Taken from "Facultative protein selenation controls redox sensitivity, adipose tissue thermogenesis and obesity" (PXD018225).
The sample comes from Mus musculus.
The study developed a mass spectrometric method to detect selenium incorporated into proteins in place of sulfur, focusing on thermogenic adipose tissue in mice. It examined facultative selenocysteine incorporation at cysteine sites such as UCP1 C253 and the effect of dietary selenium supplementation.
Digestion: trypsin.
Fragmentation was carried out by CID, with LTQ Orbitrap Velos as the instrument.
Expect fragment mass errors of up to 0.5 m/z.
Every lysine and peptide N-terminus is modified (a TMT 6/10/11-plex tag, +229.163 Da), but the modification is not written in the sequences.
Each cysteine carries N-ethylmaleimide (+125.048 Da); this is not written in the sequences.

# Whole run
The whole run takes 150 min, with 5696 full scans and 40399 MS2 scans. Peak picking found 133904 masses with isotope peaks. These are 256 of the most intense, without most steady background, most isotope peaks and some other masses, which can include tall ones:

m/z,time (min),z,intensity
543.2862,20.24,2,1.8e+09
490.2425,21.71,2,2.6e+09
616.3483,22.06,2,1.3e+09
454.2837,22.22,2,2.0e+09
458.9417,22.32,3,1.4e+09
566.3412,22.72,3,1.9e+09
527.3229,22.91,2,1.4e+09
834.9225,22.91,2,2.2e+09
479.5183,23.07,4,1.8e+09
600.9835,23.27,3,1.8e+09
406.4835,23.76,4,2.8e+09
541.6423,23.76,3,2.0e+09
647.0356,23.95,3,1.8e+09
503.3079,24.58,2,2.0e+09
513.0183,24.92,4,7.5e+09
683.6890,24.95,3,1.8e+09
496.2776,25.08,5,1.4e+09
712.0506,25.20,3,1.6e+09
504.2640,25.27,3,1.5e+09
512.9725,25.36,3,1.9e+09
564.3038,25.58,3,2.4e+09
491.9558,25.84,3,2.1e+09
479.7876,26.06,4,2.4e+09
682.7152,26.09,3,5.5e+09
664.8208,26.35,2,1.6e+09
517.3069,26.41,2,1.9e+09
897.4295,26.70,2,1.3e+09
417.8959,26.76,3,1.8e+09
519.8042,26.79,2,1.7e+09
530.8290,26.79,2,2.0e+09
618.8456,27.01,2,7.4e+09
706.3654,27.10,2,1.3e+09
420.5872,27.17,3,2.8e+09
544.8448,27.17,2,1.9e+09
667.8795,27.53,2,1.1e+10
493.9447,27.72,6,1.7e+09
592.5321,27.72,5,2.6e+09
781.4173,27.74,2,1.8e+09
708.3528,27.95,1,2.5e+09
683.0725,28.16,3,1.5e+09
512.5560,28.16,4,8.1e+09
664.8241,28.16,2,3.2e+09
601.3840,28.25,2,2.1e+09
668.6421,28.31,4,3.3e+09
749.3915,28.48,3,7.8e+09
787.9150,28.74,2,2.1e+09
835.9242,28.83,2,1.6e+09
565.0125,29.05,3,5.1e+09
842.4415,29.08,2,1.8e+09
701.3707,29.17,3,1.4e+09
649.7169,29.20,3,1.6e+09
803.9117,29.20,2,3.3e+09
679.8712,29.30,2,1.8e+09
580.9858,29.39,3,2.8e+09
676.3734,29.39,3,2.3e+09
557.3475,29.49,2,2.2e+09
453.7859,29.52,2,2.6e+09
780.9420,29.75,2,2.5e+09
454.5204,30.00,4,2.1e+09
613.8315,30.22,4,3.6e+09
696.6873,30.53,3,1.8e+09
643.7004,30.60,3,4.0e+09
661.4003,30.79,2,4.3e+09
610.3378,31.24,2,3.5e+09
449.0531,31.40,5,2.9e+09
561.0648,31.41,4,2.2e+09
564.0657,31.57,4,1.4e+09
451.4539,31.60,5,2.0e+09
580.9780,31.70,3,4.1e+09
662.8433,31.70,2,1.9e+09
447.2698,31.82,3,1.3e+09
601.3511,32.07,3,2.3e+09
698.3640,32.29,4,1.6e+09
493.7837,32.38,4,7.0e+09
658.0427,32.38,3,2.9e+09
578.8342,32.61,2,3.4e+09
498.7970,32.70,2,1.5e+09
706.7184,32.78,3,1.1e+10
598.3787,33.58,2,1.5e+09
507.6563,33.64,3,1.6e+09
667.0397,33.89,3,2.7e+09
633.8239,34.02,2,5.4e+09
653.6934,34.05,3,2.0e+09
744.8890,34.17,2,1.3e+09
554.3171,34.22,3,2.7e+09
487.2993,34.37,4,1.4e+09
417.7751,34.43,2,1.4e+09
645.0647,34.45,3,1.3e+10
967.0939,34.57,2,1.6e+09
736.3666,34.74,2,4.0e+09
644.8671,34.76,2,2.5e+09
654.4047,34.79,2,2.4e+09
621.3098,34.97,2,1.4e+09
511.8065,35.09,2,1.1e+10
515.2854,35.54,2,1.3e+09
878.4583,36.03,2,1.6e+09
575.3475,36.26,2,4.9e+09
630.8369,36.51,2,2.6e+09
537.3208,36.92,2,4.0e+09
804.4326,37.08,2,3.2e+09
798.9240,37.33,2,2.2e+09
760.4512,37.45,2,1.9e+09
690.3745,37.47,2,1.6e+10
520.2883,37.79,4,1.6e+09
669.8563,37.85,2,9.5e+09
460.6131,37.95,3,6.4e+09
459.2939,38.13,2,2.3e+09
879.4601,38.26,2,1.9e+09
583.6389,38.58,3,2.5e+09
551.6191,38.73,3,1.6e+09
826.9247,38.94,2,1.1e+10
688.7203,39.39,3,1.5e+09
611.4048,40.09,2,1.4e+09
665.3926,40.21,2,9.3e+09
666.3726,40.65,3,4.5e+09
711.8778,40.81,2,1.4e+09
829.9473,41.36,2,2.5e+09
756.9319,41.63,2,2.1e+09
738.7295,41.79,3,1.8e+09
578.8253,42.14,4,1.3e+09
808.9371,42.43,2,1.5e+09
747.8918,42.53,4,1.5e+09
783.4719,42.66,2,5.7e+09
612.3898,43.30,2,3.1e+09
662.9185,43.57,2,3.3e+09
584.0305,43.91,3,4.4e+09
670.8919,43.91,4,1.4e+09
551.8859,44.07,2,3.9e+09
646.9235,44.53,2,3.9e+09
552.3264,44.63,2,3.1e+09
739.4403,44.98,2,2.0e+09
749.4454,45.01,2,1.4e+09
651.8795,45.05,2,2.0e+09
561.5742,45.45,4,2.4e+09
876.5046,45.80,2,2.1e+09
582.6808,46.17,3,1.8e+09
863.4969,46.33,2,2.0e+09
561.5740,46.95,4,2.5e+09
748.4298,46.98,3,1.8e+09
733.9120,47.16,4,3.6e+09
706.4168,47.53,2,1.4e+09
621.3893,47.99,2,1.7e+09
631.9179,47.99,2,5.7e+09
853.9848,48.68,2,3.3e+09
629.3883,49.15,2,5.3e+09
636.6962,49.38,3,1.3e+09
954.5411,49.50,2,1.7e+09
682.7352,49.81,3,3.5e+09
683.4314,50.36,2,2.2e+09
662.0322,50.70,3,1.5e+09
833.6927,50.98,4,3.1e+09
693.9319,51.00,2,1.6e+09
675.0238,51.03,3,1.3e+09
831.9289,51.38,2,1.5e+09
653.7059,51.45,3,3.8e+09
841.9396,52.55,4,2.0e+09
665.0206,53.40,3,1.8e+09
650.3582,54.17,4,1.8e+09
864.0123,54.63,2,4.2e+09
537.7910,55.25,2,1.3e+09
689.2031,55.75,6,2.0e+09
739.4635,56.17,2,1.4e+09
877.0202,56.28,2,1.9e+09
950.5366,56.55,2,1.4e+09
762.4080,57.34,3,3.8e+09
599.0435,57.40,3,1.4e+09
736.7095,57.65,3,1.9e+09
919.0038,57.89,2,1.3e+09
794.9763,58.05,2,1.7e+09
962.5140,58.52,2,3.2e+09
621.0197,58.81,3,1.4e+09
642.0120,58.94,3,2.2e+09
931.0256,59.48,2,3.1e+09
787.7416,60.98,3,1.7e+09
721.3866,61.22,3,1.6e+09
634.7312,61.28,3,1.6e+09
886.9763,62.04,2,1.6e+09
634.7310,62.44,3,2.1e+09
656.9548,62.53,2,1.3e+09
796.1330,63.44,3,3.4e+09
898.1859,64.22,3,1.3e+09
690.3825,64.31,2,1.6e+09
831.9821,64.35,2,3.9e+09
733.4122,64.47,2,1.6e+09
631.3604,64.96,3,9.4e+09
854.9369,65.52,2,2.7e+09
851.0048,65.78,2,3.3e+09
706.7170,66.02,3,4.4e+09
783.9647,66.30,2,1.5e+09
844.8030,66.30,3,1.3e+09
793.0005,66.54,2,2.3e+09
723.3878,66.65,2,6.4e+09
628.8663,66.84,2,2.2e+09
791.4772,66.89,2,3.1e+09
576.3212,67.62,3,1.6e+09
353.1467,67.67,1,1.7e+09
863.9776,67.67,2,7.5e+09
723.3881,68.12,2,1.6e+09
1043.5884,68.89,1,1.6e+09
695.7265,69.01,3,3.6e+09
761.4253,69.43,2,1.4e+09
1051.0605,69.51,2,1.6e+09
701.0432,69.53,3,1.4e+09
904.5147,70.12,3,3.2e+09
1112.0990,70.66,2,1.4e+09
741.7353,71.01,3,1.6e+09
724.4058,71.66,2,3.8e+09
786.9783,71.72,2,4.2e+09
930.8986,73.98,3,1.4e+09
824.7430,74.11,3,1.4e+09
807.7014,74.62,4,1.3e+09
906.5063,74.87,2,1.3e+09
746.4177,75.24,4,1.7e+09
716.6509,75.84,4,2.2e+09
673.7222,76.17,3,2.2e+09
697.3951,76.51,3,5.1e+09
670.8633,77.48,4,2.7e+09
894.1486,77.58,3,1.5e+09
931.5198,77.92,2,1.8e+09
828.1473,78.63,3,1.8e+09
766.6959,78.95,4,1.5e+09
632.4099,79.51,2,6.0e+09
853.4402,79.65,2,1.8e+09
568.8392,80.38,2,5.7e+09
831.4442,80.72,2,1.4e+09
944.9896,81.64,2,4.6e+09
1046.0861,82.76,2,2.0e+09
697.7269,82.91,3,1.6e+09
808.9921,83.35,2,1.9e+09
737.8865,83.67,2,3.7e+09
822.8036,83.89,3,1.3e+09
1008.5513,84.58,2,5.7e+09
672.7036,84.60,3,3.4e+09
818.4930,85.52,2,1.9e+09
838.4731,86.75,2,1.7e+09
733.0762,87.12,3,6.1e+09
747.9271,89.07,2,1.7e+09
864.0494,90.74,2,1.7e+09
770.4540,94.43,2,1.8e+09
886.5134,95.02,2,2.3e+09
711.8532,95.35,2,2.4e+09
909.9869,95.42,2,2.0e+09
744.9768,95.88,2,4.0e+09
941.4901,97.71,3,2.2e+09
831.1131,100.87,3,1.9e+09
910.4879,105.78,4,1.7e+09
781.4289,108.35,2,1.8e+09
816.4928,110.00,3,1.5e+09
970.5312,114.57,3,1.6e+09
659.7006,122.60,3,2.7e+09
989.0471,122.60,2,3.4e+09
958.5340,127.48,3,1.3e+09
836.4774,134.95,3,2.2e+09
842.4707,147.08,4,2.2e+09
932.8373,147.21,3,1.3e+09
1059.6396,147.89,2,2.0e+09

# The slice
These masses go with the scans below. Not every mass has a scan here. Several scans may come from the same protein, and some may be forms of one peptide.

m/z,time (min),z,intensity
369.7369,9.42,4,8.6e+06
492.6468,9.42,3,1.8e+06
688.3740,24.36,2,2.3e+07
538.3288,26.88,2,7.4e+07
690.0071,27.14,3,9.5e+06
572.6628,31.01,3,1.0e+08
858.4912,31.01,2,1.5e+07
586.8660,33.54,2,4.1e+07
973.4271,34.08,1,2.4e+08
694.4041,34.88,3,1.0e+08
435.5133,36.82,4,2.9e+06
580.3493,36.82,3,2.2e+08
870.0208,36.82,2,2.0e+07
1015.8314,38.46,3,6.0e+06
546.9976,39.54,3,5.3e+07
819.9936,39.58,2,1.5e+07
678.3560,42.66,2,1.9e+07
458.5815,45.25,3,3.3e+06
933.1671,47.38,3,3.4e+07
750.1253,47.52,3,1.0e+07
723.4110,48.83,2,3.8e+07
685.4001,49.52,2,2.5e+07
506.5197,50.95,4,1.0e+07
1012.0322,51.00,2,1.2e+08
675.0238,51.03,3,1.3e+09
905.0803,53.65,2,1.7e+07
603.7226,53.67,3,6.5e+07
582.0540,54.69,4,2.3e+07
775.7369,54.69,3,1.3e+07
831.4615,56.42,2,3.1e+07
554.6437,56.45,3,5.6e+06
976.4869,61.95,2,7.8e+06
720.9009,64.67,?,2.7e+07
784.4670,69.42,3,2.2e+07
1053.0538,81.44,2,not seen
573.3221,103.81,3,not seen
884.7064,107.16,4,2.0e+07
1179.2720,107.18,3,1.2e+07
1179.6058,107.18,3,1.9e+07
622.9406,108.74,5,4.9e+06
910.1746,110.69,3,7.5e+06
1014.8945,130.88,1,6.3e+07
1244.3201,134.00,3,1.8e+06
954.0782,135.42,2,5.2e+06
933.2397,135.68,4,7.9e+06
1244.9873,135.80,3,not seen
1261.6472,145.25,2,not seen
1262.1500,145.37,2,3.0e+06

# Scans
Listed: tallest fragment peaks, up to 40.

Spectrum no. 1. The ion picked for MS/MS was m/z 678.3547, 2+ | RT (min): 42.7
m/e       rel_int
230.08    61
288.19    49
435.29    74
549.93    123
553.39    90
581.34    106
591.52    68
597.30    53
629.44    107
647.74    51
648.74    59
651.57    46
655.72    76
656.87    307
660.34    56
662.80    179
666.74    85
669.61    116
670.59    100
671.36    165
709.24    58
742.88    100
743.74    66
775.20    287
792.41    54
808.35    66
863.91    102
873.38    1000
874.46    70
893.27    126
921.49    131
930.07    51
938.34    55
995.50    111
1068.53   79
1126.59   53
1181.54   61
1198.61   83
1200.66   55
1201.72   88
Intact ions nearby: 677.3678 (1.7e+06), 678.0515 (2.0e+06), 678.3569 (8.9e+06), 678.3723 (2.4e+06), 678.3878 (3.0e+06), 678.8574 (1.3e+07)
Assignment: MGYPNEFLR
Confidence in the match: secure
Fragment assignments: {"y2": 288.19, "y3": 435.29, "y8": 995.50, "b3": 581.34, "b5": 792.41, "b6": 921.49, "b7": 1068.53, "b8": 1181.54, "a3": 553.39, "precursor-H2O++": 669.61}

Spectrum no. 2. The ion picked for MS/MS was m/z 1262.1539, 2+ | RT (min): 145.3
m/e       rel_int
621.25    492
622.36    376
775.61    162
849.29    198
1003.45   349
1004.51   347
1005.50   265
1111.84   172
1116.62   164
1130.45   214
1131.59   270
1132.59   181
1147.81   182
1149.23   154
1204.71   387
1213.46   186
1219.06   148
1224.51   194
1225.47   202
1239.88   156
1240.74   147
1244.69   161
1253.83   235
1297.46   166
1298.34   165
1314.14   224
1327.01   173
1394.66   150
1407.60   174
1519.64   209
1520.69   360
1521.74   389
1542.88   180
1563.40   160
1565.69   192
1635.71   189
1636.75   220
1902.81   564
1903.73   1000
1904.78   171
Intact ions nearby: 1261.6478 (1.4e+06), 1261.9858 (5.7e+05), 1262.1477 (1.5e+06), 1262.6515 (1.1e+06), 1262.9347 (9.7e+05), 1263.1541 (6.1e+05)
Assignment: DFEPGIDIFENIQNAIN[Deamidated]TSR
Confidence in the match: outside chance
Could also be: DFEPGIDIFENIQN[Deamidated]AINTSR (outside chance); DFEPGIDIFEN[Deamidated]IQNAINTSR (outside chance); DFEPGIDIFENIQ[Deamidated]NAINTSR (outside chance)
Fragment assignments (top candidate): {"y10": 1131.59, "y12": 1407.60, "y13": 1520.69, "y14": 1635.71, "y17": 1902.81, "b3": 621.25, "b7": 1003.45, "b8": 1116.62, "precursor-NH3++": 1253.83, "y10 isotope": 1132.59, "y13 isotope": 1521.74, "y14 isotope": 1636.75}

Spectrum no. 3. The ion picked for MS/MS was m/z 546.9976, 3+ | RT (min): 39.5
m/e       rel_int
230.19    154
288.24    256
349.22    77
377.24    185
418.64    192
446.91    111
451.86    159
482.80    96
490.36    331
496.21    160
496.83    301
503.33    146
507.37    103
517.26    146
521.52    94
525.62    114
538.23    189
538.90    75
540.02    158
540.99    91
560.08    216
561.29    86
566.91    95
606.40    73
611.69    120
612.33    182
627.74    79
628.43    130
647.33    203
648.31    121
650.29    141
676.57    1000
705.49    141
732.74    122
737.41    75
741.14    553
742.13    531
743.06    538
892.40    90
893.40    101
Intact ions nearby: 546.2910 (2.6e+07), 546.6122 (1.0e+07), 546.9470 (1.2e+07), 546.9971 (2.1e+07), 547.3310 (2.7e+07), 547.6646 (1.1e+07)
Assignment: WKEMVMK
Confidence in the match: probable
Fragment assignments: {"y2": 507.37, "y3": 606.40, "y4": 737.41, "y6++": 612.33, "b3++": 451.86, "b4++": 517.26, "b5++": 566.91, "y2-NH3": 490.36}

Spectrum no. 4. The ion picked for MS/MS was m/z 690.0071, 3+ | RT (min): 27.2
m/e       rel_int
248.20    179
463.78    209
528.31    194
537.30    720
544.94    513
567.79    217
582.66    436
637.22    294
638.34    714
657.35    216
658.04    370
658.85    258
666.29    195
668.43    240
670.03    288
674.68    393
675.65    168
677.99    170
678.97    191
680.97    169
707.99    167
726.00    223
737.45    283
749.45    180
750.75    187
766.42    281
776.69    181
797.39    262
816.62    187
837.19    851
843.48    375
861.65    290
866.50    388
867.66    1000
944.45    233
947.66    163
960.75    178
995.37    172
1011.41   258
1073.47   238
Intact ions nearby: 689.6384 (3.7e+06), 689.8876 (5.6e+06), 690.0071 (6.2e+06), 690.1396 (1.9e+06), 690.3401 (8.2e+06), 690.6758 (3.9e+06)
Assignment: NCISATEEEVTPQHR
Confidence in the match: secure
Fragment assignments: {"y4": 537.30, "y5": 638.34, "y6": 737.45, "y7": 866.50, "y8": 995.37, "b5": 843.48, "b6": 944.45, "b7": 1073.47, "b9++": 666.29, "b11++": 766.42, "b14++": 947.66, "b3-NH3": 668.43, "b7-H2O++": 528.31, "a3 or b9-H2O++": 657.35}

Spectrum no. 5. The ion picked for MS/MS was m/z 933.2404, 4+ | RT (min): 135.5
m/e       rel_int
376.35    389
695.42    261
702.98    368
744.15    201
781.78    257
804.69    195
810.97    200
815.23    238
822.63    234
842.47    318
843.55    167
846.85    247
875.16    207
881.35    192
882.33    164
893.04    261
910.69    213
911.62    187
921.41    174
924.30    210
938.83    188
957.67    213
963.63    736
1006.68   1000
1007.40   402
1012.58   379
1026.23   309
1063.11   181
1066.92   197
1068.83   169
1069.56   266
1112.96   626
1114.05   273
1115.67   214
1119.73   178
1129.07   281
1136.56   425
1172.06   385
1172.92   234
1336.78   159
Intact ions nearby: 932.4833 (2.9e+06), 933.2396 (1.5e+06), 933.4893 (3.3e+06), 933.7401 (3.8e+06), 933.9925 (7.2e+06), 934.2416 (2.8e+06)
Assignment: KLELADYLCEDPQQLSLEDTFSTMK
Confidence in the match: probable
Fragment assignments: {"y1": 376.35, "y4": 695.42, "y5": 842.47, "y12++": 815.23, "b8++": 702.98, "b14++": 1115.67, "b15++": 1172.06, "b18++": 1336.78, "y5 isotope": 843.55}

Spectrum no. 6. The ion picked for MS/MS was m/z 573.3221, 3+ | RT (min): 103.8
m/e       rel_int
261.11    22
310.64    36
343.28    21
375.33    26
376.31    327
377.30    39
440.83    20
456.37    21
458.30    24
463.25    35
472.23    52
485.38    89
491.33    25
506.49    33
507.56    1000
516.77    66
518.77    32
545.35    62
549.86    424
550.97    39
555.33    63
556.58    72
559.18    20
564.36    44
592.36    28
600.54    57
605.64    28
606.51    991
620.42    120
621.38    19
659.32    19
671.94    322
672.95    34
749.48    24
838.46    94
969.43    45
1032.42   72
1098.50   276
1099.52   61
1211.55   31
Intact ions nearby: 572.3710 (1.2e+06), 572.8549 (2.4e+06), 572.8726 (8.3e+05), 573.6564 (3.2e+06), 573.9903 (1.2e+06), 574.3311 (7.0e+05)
Assignment: LLGPCMEIMK
Confidence in the match: secure
Fragment assignments: {"y1": 376.31, "y2": 507.56, "y3": 620.42, "y3++": 310.64, "y4": 749.48, "y4++": 375.33, "b1": 343.28, "b2": 456.37, "b5": 838.46, "b6": 969.43, "b7": 1098.50, "b7++": 549.86, "b8": 1211.55, "b8++": 606.51, "b9++": 671.94, "b4-H2O": 592.36, "a3 or b6++": 485.38, "y1 isotope": 377.30, "y3 isotope": 621.38, "b7 isotope": 1099.52}

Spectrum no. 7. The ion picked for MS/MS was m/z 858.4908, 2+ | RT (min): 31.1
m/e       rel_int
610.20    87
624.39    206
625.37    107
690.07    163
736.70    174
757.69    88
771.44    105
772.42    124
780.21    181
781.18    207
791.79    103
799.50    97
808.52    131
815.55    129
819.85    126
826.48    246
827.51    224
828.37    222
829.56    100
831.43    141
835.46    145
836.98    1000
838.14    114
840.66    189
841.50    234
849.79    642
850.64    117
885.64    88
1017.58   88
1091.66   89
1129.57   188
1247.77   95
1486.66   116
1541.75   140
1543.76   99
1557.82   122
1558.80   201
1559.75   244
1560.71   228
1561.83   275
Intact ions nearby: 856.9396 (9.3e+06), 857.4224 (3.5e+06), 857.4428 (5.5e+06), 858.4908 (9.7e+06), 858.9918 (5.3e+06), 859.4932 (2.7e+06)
Assignment: KNAISFQMYR
Confidence in the match: secure
Fragment assignments: {"y6": 831.43, "y9": 1129.57, "b3": 772.42, "b4": 885.64, "b7": 1247.77, "b8++": 690.07, "b9": 1541.75, "precursor-H2O++": 849.79}

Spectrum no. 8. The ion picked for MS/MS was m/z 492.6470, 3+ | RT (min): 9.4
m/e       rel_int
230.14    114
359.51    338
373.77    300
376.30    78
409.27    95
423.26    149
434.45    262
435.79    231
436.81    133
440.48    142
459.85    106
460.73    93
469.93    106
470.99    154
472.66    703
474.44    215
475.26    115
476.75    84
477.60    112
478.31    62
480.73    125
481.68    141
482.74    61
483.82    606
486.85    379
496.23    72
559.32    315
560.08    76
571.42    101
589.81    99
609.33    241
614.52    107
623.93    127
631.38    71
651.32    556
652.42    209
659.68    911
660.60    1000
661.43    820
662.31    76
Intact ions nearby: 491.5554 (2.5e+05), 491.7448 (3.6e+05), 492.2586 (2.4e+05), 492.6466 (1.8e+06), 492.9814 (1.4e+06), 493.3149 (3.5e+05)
Assignment: EHLHVVKR
Confidence in the match: secure
Fragment assignments: {"y3": 631.38, "y5++": 434.45, "y7++": 559.32, "b2": 496.23, "b3": 609.33, "b4++": 373.77, "b5++": 423.26, "b6++": 472.66, "b7++": 651.32, "y3-NH3": 614.52, "b2-H2O": 478.31, "precursor-H2O+++": 486.85}

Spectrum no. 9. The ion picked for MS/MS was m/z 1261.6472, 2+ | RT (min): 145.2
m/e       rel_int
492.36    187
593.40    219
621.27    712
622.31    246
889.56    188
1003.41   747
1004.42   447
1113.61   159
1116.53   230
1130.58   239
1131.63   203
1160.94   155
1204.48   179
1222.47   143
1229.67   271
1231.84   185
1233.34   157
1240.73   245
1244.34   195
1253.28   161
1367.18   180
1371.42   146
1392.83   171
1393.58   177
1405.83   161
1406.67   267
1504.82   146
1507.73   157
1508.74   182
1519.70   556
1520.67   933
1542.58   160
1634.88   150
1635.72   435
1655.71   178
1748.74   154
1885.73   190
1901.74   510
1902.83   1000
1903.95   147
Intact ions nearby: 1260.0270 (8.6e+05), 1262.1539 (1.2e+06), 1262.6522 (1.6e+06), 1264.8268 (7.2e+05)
Assignment: DFEPGIDIFENIQNAINTSR
Confidence in the match: probable
Fragment assignments: {"y10": 1130.58, "y12": 1406.67, "y13": 1519.70, "y14": 1634.88, "y17": 1901.74, "b2": 492.36, "b3": 621.27, "b7": 1003.41, "b8": 1116.53, "y10-NH3": 1113.61, "a3": 593.40, "b3 isotope": 622.31, "b7 isotope": 1004.42, "y10 isotope": 1131.63}

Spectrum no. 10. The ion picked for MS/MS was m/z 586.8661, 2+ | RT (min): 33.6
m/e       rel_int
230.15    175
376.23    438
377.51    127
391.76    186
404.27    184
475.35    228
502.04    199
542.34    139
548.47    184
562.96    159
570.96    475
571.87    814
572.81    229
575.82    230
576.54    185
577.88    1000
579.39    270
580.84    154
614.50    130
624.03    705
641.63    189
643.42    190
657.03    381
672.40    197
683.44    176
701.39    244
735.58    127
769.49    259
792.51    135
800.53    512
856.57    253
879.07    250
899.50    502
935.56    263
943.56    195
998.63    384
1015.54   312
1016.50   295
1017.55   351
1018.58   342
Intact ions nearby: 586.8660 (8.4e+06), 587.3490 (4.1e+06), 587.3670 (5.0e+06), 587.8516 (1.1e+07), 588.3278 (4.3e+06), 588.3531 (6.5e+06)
Assignment: SSPLSVVVR
Confidence in the match: secure
Fragment assignments: {"y6": 672.40, "y7": 769.49, "y8": 856.57, "b2": 404.27, "b4": 614.50, "b5": 701.39, "b6": 800.53, "b7": 899.50, "b8": 998.63, "y5-NH3": 542.34, "b5-H2O": 683.44, "a2": 376.23, "precursor-H2O++": 577.88}

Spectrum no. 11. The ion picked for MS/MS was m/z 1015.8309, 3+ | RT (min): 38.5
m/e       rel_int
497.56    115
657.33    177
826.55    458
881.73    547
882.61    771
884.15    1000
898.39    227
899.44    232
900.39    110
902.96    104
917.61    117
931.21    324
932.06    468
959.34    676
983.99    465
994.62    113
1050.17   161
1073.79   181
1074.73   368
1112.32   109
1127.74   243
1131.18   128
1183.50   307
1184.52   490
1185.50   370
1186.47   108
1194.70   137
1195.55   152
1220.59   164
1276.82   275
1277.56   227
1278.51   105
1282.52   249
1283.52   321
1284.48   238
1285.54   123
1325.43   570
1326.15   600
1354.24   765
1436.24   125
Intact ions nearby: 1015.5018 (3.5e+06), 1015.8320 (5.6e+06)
Assignment: unidentified

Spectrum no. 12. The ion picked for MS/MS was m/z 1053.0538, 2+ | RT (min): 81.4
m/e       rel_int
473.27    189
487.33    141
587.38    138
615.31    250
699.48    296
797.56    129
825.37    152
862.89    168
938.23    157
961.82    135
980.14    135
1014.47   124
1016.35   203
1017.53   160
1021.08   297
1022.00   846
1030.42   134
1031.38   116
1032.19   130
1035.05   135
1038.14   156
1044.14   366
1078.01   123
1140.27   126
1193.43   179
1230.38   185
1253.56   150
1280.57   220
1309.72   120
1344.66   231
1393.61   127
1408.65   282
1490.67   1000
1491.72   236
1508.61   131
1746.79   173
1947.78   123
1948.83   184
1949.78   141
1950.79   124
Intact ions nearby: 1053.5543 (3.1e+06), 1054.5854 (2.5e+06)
Assignment: EQQPLSCLSSVQLYR
Confidence in the match: secure
Fragment assignments: {"y9": 1193.43, "y10": 1280.57, "y11": 1393.61, "y12": 1490.67, "y14": 1746.79, "b2": 487.33, "b3": 615.31, "b5": 825.37, "b8": 1253.56, "b11-H2O": 1508.61, "a3": 587.38, "precursor-H2O++": 1044.14, "y12 isotope": 1491.72}

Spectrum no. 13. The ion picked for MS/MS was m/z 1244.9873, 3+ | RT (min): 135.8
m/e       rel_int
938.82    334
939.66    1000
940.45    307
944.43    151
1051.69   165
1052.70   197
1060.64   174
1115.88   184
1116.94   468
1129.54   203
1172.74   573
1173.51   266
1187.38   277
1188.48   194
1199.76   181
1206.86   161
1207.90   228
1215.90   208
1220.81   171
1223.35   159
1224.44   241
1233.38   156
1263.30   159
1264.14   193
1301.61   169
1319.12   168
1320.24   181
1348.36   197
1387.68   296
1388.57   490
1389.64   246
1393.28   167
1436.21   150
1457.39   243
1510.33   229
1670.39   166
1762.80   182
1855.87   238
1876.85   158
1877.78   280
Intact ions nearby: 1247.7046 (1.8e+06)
Assignment: KLELADYLCEDPQQLSLEDTFSTMK with an M+3 precursor
Confidence in the match: uncertain
Could also be: LVPSSYSAAVASLRTCPSISSAISSAVTSPPVGSE (outside chance)
More than one peptide fits the precursor and some of the fragments.
Fragment assignments (top candidate): {"y8": 1187.38, "y10": 1387.68, "y19++": 1301.61, "b11": 1876.85, "b11++": 938.82, "b13++": 1051.69, "b14++": 1115.88, "b16++": 1215.90, "b16-H2O++": 1206.86, "b17-H2O++": 1263.30, "y8 isotope": 1188.48}

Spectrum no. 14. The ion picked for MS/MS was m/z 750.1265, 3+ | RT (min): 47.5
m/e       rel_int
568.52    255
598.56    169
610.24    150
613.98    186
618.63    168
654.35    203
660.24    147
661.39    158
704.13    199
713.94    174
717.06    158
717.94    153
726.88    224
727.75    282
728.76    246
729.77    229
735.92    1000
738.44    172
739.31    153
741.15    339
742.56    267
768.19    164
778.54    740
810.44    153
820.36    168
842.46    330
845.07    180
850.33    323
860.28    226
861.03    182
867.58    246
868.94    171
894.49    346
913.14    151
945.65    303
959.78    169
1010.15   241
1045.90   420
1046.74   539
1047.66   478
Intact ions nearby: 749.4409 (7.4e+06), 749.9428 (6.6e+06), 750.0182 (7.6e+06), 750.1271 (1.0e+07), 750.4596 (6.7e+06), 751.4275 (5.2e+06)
Assignment: EGVVVEVATKPAAYK
Confidence in the match: secure
Fragment assignments: {"y5": 778.54, "y6++": 568.52, "y8++": 654.35, "y9++": 704.13, "y12++": 867.58, "y14++": 945.65, "b6": 842.46, "b10++": 735.92, "b12++": 820.36, "y3 or y7-H2O++": 610.24}

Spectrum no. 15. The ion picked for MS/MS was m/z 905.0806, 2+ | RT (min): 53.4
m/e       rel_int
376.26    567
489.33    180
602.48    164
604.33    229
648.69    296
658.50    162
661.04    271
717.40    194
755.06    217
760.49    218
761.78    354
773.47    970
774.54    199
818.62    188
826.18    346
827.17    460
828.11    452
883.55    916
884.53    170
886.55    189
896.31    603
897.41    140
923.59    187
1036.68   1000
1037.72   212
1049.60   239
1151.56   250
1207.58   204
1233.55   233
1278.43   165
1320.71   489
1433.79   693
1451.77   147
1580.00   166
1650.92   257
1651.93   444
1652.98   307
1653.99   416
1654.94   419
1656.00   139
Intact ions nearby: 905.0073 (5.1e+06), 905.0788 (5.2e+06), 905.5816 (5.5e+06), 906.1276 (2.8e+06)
Assignment: AKDLYSALIK
Confidence in the match: secure
Fragment assignments: {"y1": 376.26, "y2": 489.33, "y3": 602.48, "y5": 760.49, "y6": 923.59, "y7": 1036.68, "y8": 1151.56, "y9++": 755.06, "b2": 658.50, "b3": 773.47, "b4": 886.55, "b5": 1049.60, "b7": 1207.58, "b7++": 604.33, "b8": 1320.71, "b8++": 661.04, "b9": 1433.79, "b9++": 717.40, "precursor-H2O++": 896.31, "b3 isotope": 774.54, "y7 isotope": 1037.72}

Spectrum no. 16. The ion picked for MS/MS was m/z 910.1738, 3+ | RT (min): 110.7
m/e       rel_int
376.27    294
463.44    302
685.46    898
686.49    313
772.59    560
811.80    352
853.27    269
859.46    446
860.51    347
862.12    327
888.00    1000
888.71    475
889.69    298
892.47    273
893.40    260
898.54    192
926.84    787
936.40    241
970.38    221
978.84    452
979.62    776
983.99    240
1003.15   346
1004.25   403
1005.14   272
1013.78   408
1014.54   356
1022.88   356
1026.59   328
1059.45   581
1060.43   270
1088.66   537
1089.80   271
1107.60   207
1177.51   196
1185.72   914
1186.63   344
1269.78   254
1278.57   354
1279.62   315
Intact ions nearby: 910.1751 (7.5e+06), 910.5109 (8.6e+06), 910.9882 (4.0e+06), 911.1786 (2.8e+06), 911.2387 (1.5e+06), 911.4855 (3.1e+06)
Assignment: VQMTSLGSTGSPVFTFSSPIVK
Confidence in the match: probable
Fragment assignments: {"y1": 376.27, "y4": 685.46, "y5": 772.59, "y6": 859.46, "y8": 1107.60, "y15++": 892.47, "b11": 1278.57, "b14++": 811.80, "b15++": 862.12, "b17++": 978.84, "b18++": 1022.88, "b21++": 1177.51, "b17-H2O++ or b17-NH3++": 970.38, "y4 isotope": 686.49, "b11 isotope": 1279.62}

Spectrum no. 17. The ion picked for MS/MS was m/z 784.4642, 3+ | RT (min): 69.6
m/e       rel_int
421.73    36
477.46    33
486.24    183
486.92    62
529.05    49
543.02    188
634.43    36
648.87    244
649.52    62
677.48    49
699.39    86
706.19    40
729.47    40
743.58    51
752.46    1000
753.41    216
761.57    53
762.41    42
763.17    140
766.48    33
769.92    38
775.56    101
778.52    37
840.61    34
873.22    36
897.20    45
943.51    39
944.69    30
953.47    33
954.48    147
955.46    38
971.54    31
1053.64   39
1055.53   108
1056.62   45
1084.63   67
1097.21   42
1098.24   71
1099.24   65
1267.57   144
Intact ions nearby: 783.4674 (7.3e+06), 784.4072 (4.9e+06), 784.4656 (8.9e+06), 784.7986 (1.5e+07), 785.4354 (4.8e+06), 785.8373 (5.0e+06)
Assignment: VKGVELPDTPQGLIAEAR
Confidence in the match: secure
Fragment assignments: {"y7": 729.47, "y9": 954.48, "y10": 1055.53, "y12": 1267.57, "y12++": 634.43, "b3": 743.58, "b4++": 421.73, "b5": 971.54, "b5++": 486.24, "b6": 1084.63, "b6++": 543.02, "b8++": 648.87, "b9++": 699.39, "b12++": 840.61, "b13++": 897.20, "b16++": 1053.64, "y9 isotope": 955.46}

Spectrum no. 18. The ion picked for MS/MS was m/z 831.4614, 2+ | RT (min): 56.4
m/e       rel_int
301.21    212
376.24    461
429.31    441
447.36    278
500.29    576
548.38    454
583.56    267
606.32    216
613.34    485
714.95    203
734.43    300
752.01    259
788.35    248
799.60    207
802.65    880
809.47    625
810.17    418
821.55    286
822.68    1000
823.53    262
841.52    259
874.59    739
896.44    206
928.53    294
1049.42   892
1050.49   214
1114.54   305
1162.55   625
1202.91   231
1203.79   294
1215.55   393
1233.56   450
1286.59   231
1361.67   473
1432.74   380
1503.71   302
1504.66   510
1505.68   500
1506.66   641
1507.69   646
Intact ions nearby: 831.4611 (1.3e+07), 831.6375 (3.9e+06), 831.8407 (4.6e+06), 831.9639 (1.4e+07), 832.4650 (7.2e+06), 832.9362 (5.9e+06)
Assignment: AQALCSWTAK
Confidence in the match: secure
Fragment assignments: {"y1": 376.24, "y2": 447.36, "y3": 548.38, "y4": 734.43, "y5": 821.55, "y6": 1049.42, "y7": 1162.55, "y8": 1233.56, "y9": 1361.67, "b1": 301.21, "b3": 500.29, "b4": 613.34, "b5": 841.52, "b6": 928.53, "b7": 1114.54, "b8": 1215.55, "b9": 1286.59, "b2 or y2-H2O": 429.31, "precursor-H2O++": 822.68, "y6 isotope": 1050.49}

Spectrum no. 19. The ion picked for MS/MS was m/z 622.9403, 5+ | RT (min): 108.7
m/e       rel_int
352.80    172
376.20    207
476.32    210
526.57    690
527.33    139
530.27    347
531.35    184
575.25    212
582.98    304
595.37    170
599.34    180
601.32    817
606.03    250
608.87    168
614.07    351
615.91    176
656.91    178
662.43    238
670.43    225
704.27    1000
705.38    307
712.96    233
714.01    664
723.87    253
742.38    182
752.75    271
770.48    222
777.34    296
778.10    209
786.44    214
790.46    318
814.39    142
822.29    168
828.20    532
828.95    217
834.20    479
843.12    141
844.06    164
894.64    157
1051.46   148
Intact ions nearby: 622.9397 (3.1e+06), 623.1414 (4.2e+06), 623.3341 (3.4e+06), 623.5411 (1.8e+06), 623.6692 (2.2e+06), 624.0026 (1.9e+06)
Assignment: ANDVLLSHMITFLNDKNDWHLR
Confidence in the match: secure
Fragment assignments: {"y7++": 599.34, "y8++": 656.91, "y9++": 714.01, "y10++": 770.48, "y11++": 844.06, "y12++": 894.64, "y15+++": 723.87, "y17+++": 790.46, "y18+++": 828.20, "b3": 530.27, "b5": 742.38, "b9++": 606.03, "b10++": 662.43, "b11++": 712.96, "b12++": 786.44, "b13++": 843.12, "b18+++ or b13-H2O++": 834.20}

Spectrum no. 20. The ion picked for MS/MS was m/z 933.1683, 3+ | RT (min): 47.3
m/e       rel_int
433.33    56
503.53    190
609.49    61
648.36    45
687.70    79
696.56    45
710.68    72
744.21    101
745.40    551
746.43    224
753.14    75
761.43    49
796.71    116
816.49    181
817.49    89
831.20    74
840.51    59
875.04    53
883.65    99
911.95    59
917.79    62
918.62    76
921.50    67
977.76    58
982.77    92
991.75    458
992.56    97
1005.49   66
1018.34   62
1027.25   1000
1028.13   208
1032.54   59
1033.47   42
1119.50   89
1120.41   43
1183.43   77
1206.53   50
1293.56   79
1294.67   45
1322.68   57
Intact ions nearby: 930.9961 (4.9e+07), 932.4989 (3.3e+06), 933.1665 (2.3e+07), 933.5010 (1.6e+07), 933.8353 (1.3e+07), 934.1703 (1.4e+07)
Assignment: RQNYVDLVSSLSSSSEAPSQGK
Confidence in the match: secure
Fragment assignments: {"y2": 433.33, "y4": 648.36, "y5": 745.40, "y6": 816.49, "y8": 1032.54, "y11": 1293.56, "b6": 1005.49, "b6++": 503.53, "b8++": 609.49, "b10++": 696.56, "b11++": 753.14, "b12++": 796.71, "b14++": 883.65, "b16++": 991.75, "b17++": 1027.25, "b11-H2O++ or b11-NH3++": 744.21, "b16-H2O++ or b16-NH3++": 982.77, "y9 or b19++": 1119.50, "y5 isotope": 746.43, "y6 isotope": 817.49, "y8 isotope": 1033.47, "y11 isotope": 1294.67}

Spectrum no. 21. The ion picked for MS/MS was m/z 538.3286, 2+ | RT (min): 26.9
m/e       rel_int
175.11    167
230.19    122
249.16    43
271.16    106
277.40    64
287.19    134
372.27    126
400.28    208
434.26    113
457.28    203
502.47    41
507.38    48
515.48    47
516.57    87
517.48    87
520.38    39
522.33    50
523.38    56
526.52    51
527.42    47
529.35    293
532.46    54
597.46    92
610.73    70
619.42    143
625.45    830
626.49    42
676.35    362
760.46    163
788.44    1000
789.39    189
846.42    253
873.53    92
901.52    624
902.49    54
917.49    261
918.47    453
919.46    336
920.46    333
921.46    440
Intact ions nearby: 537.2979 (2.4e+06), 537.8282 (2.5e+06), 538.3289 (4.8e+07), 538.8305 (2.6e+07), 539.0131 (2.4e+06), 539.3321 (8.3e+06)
Assignment: GLGPAYLR
Confidence in the match: secure
Fragment assignments: {"y1": 175.11, "y4": 522.33, "y5": 619.42, "y6": 676.35, "b1": 287.19, "b2": 400.28, "b3": 457.28, "b5": 625.45, "b6": 788.44, "b7": 901.52, "y2-NH3": 271.16, "y3-NH3": 434.26, "a2": 372.27, "a6": 760.46, "a7": 873.53, "precursor-H2O++": 529.35, "b5 isotope": 626.49, "b7 isotope": 902.49}

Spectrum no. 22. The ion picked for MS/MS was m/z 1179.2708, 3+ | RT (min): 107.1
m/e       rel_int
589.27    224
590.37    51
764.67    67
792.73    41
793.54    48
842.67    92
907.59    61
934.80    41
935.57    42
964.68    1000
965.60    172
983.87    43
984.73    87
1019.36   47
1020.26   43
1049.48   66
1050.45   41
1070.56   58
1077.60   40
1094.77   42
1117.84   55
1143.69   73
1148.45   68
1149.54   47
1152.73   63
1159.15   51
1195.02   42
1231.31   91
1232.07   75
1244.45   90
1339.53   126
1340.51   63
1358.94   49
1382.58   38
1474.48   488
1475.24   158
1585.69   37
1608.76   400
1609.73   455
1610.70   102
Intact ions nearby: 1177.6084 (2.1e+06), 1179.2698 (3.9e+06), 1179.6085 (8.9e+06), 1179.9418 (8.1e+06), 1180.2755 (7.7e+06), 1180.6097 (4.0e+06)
Assignment: IMDPYKASYGVEDPEYAVTQLAQTTMR
Confidence in the match: probable
Fragment assignments: {"y9": 1049.48, "y10": 1148.45, "y12": 1382.58, "y14": 1608.76, "y24++": 1474.48, "b3": 589.27, "b9++": 764.67, "b11++": 842.67, "b13++": 964.68, "b16++": 1159.15, "b18++": 1244.45, "b20++": 1358.94, "b3 isotope": 590.37, "y9 isotope": 1050.45, "y10 isotope": 1149.54, "y14 isotope": 1609.73}

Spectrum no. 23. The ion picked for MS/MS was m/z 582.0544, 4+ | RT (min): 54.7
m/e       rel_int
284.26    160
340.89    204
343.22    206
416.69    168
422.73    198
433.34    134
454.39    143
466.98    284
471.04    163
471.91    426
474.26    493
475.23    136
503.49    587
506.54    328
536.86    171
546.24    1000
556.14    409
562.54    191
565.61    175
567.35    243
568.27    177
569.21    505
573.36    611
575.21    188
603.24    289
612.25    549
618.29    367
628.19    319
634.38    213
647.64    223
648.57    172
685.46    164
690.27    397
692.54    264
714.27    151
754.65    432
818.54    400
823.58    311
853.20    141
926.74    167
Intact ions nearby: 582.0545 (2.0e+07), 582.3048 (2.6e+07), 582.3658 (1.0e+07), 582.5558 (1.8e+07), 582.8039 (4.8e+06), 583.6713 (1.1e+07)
Assignment: VTHLFDVHSLEQSEMAPR
Confidence in the match: secure
Fragment assignments: {"y3": 343.22, "y4": 474.26, "y5": 603.24, "y6": 690.27, "y12++": 692.54, "y14++": 823.58, "b3": 567.35, "b3++": 284.26, "b4++": 340.89, "b6++": 471.91, "b11++": 754.65, "b11+++": 503.49, "b12++": 818.54, "b12+++": 546.24, "b13+++": 575.21, "b14++": 926.74, "b14+++": 618.29, "b16+++": 685.46, "y4 isotope": 475.23}

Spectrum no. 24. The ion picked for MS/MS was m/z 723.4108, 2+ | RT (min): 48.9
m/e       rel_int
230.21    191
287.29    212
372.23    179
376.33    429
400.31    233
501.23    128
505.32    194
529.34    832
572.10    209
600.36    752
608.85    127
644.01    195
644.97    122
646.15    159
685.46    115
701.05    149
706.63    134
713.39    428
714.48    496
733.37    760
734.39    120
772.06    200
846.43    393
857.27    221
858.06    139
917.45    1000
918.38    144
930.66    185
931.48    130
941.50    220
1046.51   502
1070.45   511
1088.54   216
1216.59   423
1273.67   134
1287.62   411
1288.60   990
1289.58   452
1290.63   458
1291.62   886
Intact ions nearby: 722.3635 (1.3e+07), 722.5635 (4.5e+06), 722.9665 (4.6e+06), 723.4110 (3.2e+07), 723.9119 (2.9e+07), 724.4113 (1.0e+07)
Assignment: GLEAICEK
Confidence in the match: secure
Fragment assignments: {"y1": 376.33, "y2": 505.32, "y3": 733.37, "y4": 846.43, "y5": 917.45, "y6": 1046.51, "b1": 287.29, "b2": 400.31, "b3": 529.34, "b4": 600.36, "b5": 713.39, "b6": 941.50, "b7": 1070.45, "a2": 372.23, "a3": 501.23, "a5": 685.46, "precursor-H2O++": 714.48, "y3 isotope": 734.39, "y5 isotope": 918.38}

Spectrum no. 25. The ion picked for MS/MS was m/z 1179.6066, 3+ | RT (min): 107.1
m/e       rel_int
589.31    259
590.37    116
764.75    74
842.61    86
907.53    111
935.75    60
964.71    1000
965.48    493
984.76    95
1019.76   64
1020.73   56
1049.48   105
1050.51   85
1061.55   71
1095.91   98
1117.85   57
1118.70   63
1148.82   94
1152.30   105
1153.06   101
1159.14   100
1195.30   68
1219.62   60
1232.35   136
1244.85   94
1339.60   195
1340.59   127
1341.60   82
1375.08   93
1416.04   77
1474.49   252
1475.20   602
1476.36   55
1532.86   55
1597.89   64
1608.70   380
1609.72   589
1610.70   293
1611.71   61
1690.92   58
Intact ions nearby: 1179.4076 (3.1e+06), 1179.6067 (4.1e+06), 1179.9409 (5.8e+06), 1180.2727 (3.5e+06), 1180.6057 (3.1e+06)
Assignment: IMDPYKASYGVEDPEYAVTQLAQTTMR with an M+1 precursor
Confidence in the match: probable
Fragment assignments: {"y9": 1049.48, "y10": 1148.82, "y11": 1219.62, "y14": 1608.70, "y24++": 1474.49, "b3": 589.31, "b9++": 764.75, "b11++": 842.61, "b13++": 964.71, "b16++": 1159.14, "b3 isotope": 590.37, "y9 isotope": 1050.51}

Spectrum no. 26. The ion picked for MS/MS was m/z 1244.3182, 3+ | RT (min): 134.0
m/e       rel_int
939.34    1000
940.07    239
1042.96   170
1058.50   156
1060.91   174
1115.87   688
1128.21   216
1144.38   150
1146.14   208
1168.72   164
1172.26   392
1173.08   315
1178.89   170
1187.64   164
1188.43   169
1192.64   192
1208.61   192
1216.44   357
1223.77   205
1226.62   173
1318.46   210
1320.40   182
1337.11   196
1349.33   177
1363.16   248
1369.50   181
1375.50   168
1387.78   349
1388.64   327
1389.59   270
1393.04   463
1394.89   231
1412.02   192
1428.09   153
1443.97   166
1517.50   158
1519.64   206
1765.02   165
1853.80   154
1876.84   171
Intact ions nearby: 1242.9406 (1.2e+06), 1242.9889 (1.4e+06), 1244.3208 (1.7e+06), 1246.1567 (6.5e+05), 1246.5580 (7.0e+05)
Assignment: KLELADYLCEDPQQLSLEDTFSTMK with an M+1 precursor
Confidence in the match: favoured
Fragment assignments: {"y7": 1058.50, "y8": 1187.64, "y10": 1387.78, "y14": 1853.80, "y21++": 1394.89, "b11": 1876.84, "b11++": 939.34, "b14++": 1115.87, "b15++": 1172.26, "b18++": 1337.11, "y10 isotope": 1388.64}

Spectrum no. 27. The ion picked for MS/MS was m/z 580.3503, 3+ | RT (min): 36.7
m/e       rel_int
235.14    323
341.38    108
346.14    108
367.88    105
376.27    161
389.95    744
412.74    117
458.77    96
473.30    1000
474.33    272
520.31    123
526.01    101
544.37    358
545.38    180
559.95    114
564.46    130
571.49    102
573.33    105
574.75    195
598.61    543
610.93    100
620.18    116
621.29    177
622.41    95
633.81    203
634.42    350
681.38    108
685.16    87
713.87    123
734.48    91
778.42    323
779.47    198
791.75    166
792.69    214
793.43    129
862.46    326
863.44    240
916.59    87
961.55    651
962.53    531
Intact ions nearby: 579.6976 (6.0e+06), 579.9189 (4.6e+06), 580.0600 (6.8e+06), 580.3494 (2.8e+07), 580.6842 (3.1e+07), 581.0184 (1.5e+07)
Assignment: EVYLQVPHAPK
Confidence in the match: secure
Fragment assignments: {"y1": 376.27, "y2": 473.30, "y3": 544.37, "y4": 681.38, "y4++": 341.38, "y5": 778.42, "y5++": 389.95, "y8++": 559.95, "b3": 621.29, "b4": 734.48, "b5": 862.46, "b6": 961.55, "b8++": 598.61, "b9++": 633.81, "y2 isotope": 474.33, "b3 isotope": 622.41, "y5 isotope": 779.47}

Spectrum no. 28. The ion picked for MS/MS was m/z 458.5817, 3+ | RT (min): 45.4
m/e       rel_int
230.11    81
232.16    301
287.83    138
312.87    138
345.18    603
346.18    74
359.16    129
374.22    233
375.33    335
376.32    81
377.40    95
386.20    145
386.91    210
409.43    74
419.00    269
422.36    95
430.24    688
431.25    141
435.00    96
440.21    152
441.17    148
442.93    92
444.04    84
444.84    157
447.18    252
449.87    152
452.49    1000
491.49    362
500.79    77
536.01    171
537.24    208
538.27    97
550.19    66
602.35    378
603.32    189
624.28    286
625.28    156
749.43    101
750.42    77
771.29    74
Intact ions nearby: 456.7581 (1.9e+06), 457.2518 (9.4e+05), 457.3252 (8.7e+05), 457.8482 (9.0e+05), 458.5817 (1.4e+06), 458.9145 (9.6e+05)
Assignment: SWVFSYAQR with an M+1 precursor
Confidence in the match: secure
Fragment assignments: {"y3": 374.22, "y4": 537.24, "y5": 624.28, "y5++": 312.87, "y6": 771.29, "y6++": 386.20, "b3": 602.35, "b4": 749.43, "b4++": 375.33, "b5++": 419.00, "b7++": 536.01, "b6-H2O++": 491.49, "precursor-H2O+++": 452.49, "y4 isotope": 538.27, "b3 isotope": 603.32, "y5 isotope": 625.28}

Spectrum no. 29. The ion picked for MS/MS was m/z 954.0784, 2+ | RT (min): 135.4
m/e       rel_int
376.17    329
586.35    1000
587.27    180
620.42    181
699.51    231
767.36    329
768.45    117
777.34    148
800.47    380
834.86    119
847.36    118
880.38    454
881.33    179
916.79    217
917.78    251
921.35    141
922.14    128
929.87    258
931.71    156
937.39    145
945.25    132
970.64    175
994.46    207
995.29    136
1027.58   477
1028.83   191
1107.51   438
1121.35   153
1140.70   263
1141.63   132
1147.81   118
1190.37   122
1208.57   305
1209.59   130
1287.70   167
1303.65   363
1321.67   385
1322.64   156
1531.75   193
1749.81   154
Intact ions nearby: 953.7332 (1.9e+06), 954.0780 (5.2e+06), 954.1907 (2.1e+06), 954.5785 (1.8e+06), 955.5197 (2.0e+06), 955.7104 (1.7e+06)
Assignment: ENFFLGGITLPLK
Confidence in the match: secure
Fragment assignments: {"y1": 376.17, "y3": 586.35, "y4": 699.51, "y5": 800.47, "y7": 970.64, "y8": 1027.58, "y9": 1140.70, "y10": 1287.70, "b3": 620.42, "b4": 767.36, "b5": 880.38, "b6": 937.39, "b7": 994.46, "b8": 1107.51, "b9": 1208.57, "b10": 1321.67, "b12": 1531.75, "b10-H2O": 1303.65, "precursor-H2O++": 945.25, "y3 isotope": 587.27, "b4 isotope": 768.45, "b5 isotope": 881.33, "b7 isotope": 995.29, "y9 isotope": 1141.63, "b9 isotope": 1209.59, "b10 isotope": 1322.64}

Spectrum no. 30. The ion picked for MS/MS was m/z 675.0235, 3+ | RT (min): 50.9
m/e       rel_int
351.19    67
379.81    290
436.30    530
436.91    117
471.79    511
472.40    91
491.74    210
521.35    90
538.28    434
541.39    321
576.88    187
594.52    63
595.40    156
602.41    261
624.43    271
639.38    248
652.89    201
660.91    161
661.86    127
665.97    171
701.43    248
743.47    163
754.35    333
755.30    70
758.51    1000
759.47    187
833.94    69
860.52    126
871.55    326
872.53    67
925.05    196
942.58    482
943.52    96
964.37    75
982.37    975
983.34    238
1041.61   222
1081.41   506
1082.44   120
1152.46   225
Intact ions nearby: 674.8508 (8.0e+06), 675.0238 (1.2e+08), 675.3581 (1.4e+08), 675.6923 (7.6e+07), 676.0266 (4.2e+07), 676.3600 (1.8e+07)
Assignment: TTGLVGLAVCDTPHER
Confidence in the match: secure
Fragment assignments: {"y4": 538.28, "y5": 639.38, "y6": 754.35, "y7": 982.37, "y7++": 491.74, "y8": 1081.41, "y8++": 541.39, "y9": 1152.46, "y9++": 576.88, "b4": 602.41, "b5": 701.43, "b5++": 351.19, "b6": 758.51, "b7": 871.55, "b7++": 436.30, "b8": 942.58, "b8++": 471.79, "b9": 1041.61, "b9++": 521.35, "b12++": 743.47, "b14++": 860.52, "b15++": 925.05, "y7-H2O": 964.37, "y10-H2O++": 624.43, "y11-H2O++": 652.89, "y6 isotope": 755.30, "b6 isotope": 759.47, "b7 isotope": 872.53, "b8 isotope": 943.52, "y7 isotope": 983.34, "y8 isotope": 1082.44}

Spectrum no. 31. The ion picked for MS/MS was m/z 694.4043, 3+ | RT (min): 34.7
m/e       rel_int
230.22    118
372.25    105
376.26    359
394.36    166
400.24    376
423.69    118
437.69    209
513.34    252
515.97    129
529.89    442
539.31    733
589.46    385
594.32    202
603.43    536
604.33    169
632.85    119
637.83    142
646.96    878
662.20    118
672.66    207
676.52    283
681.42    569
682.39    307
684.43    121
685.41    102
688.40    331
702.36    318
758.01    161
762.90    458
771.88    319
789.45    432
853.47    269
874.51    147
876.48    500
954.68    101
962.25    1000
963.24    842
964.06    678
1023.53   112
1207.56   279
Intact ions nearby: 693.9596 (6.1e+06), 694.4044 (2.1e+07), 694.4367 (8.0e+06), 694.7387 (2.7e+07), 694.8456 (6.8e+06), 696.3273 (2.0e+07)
Assignment: KISSPSFSSYYK
Confidence in the match: secure
Fragment assignments: {"y1": 376.26, "y2": 539.31, "y3": 702.36, "y4": 789.45, "y5": 876.48, "y6": 1023.53, "y8": 1207.56, "b3++": 394.36, "b4": 874.51, "b4++": 437.69, "b6++": 529.89, "b7++": 603.43, "b8++": 646.96, "b10++": 771.88, "b11++": 853.47, "y3-H2O": 684.43, "b5-NH3": 954.68, "b7-H2O++": 594.32, "b8-H2O++": 637.83, "b9-H2O++": 681.42, "b10-H2O++": 762.90, "precursor-H2O+++": 688.40}

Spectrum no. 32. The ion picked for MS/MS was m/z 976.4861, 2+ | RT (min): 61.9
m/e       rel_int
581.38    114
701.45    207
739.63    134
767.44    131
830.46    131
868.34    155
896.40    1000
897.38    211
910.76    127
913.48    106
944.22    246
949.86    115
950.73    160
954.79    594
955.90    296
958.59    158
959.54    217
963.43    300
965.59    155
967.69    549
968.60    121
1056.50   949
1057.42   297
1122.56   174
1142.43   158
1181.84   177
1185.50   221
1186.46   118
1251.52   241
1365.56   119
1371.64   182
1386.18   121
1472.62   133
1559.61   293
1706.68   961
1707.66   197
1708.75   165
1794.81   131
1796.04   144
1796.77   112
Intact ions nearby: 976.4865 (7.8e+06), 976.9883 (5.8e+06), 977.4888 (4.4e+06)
Assignment: YSTWEPEENILDAR
Confidence in the match: secure
Fragment assignments: {"y6": 701.45, "y7": 830.46, "y8": 959.54, "y9": 1056.50, "y10": 1185.50, "y11": 1371.64, "y12": 1472.62, "y13": 1559.61, "b3": 581.38, "b4": 767.44, "b5": 896.40, "b7": 1122.56, "b8": 1251.52, "b9": 1365.56, "b12": 1706.68, "a5": 868.34, "a6": 965.59, "precursor-H2O++": 967.69, "b5 isotope": 897.38, "y9 isotope": 1057.42, "y10 isotope": 1186.46, "b12 isotope": 1707.66}

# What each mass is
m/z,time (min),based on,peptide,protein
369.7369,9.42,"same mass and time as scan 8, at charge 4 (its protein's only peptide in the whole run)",EHLHVVKR,Lman1 (rests on one peptide)
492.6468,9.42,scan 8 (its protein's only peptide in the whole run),EHLHVVKR,Lman1 (rests on one peptide)
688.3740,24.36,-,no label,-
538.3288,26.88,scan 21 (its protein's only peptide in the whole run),GLGPAYLR,Slc25a34 (rests on one peptide)
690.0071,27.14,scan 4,NCISATEEEVTPQHR,Stk11ip
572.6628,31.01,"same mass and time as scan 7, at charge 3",KNAISFQMYR,Eci2
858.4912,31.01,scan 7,KNAISFQMYR,Eci2
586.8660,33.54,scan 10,SSPLSVVVR,Siglec1
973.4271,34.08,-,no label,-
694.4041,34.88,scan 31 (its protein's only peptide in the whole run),KISSPSFSSYYK,Dnajc15 (rests on one peptide)
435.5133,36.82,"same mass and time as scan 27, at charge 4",EVYLQVPHAPK,Siglec1
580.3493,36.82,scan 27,EVYLQVPHAPK,Siglec1
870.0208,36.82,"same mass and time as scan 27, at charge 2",EVYLQVPHAPK,Siglec1
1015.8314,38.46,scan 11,no label,-
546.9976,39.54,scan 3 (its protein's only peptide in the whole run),WKEMVMK,Ppa2 (rests on one peptide)
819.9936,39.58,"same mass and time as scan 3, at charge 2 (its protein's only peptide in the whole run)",WKEMVMK,Ppa2 (rests on one peptide)
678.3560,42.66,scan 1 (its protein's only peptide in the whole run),MGYPNEFLR,Phc3 (rests on one peptide)
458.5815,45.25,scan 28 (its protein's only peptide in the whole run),SWVFSYAQR with an M+1 precursor,Spryd4 (rests on one peptide)
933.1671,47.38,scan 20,RQNYVDLVSSLSSSSEAPSQGK,Eci2
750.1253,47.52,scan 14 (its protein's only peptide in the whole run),EGVVVEVATKPAAYK,Cic (rests on one peptide)
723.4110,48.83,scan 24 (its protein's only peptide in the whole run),GLEAICEK,Dhcr24 (rests on one peptide)
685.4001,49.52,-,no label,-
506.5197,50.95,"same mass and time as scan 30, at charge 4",TTGLVGLAVCDTPHER,Ndufa5
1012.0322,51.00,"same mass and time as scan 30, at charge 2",TTGLVGLAVCDTPHER,Ndufa5
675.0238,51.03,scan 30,TTGLVGLAVCDTPHER,Ndufa5
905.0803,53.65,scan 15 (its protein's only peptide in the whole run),AKDLYSALIK,Zmpste24 (rests on one peptide)
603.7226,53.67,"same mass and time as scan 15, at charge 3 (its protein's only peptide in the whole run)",AKDLYSALIK,Zmpste24 (rests on one peptide)
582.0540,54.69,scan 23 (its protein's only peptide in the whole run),VTHLFDVHSLEQSEMAPR,Usp30 (rests on one peptide)
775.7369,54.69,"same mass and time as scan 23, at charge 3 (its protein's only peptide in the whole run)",VTHLFDVHSLEQSEMAPR,Usp30 (rests on one peptide)
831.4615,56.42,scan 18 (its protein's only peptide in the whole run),AQALCSWTAK,Itsn2 (rests on one peptide)
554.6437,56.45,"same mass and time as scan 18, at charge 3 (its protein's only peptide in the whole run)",AQALCSWTAK,Itsn2 (rests on one peptide)
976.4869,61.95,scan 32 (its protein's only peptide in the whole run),YSTWEPEENILDAR,Cbx8 (rests on one peptide)
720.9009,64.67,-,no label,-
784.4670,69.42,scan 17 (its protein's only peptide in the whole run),VKGVELPDTPQGLIAEAR,Eng (rests on one peptide)
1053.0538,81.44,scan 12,EQQPLSCLSSVQLYR,Stk11ip
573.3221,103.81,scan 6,LLGPCMEIMK,Prkar2b
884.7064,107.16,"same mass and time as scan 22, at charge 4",IMDPYKASYGVEDPEYAVTQLAQTTMR,Stoml2
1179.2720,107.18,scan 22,IMDPYKASYGVEDPEYAVTQLAQTTMR,Stoml2
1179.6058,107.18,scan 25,IMDPYKASYGVEDPEYAVTQLAQTTMR with an M+1 precursor,Stoml2
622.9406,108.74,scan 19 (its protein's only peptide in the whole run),ANDVLLSHMITFLNDKNDWHLR,Pik3r4 (rests on one peptide)
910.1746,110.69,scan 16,VQMTSLGSTGSPVFTFSSPIVK,Nup153
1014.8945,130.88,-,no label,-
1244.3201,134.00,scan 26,KLELADYLCEDPQQLSLEDTFSTMK with an M+1 precursor (uncertain),"Inf2, if the peptide is right"
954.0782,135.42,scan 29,ENFFLGGITLPLK,Pik3c2a
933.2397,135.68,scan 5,KLELADYLCEDPQQLSLEDTFSTMK,Inf2
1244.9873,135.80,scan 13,KLELADYLCEDPQQLSLEDTFSTMK with an M+3 precursor (uncertain),"Inf2, if the peptide is right"
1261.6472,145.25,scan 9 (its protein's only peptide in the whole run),DFEPGIDIFENIQNAINTSR,Tlr13 (rests on one peptide)
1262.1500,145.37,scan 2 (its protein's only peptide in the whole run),DFEPGIDIFENIQNAIN[Deamidated]TSR (only a guess),"Tlr13, if the peptide is right (rests on one peptide)"

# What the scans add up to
- Scans 4 and 12: 2 peptides of Serine/threonine-protein kinase 11-interacting protein (Stk11ip, Q3TAA7). These scans cover residues 901-915 and 996-1010 of its 1072 residues.
- Scans 7 and 20: 2 peptides of Enoyl-CoA delta isomerase 2 (Eci2, Q9WUR2). These scans cover residues 106-127 and 159-168 of its 391 residues.
- Scans 10 and 27: 2 peptides of Sialoadhesin (Siglec1, Q62230). These scans cover residues 230-240 and 402-410 of its 1695 residues.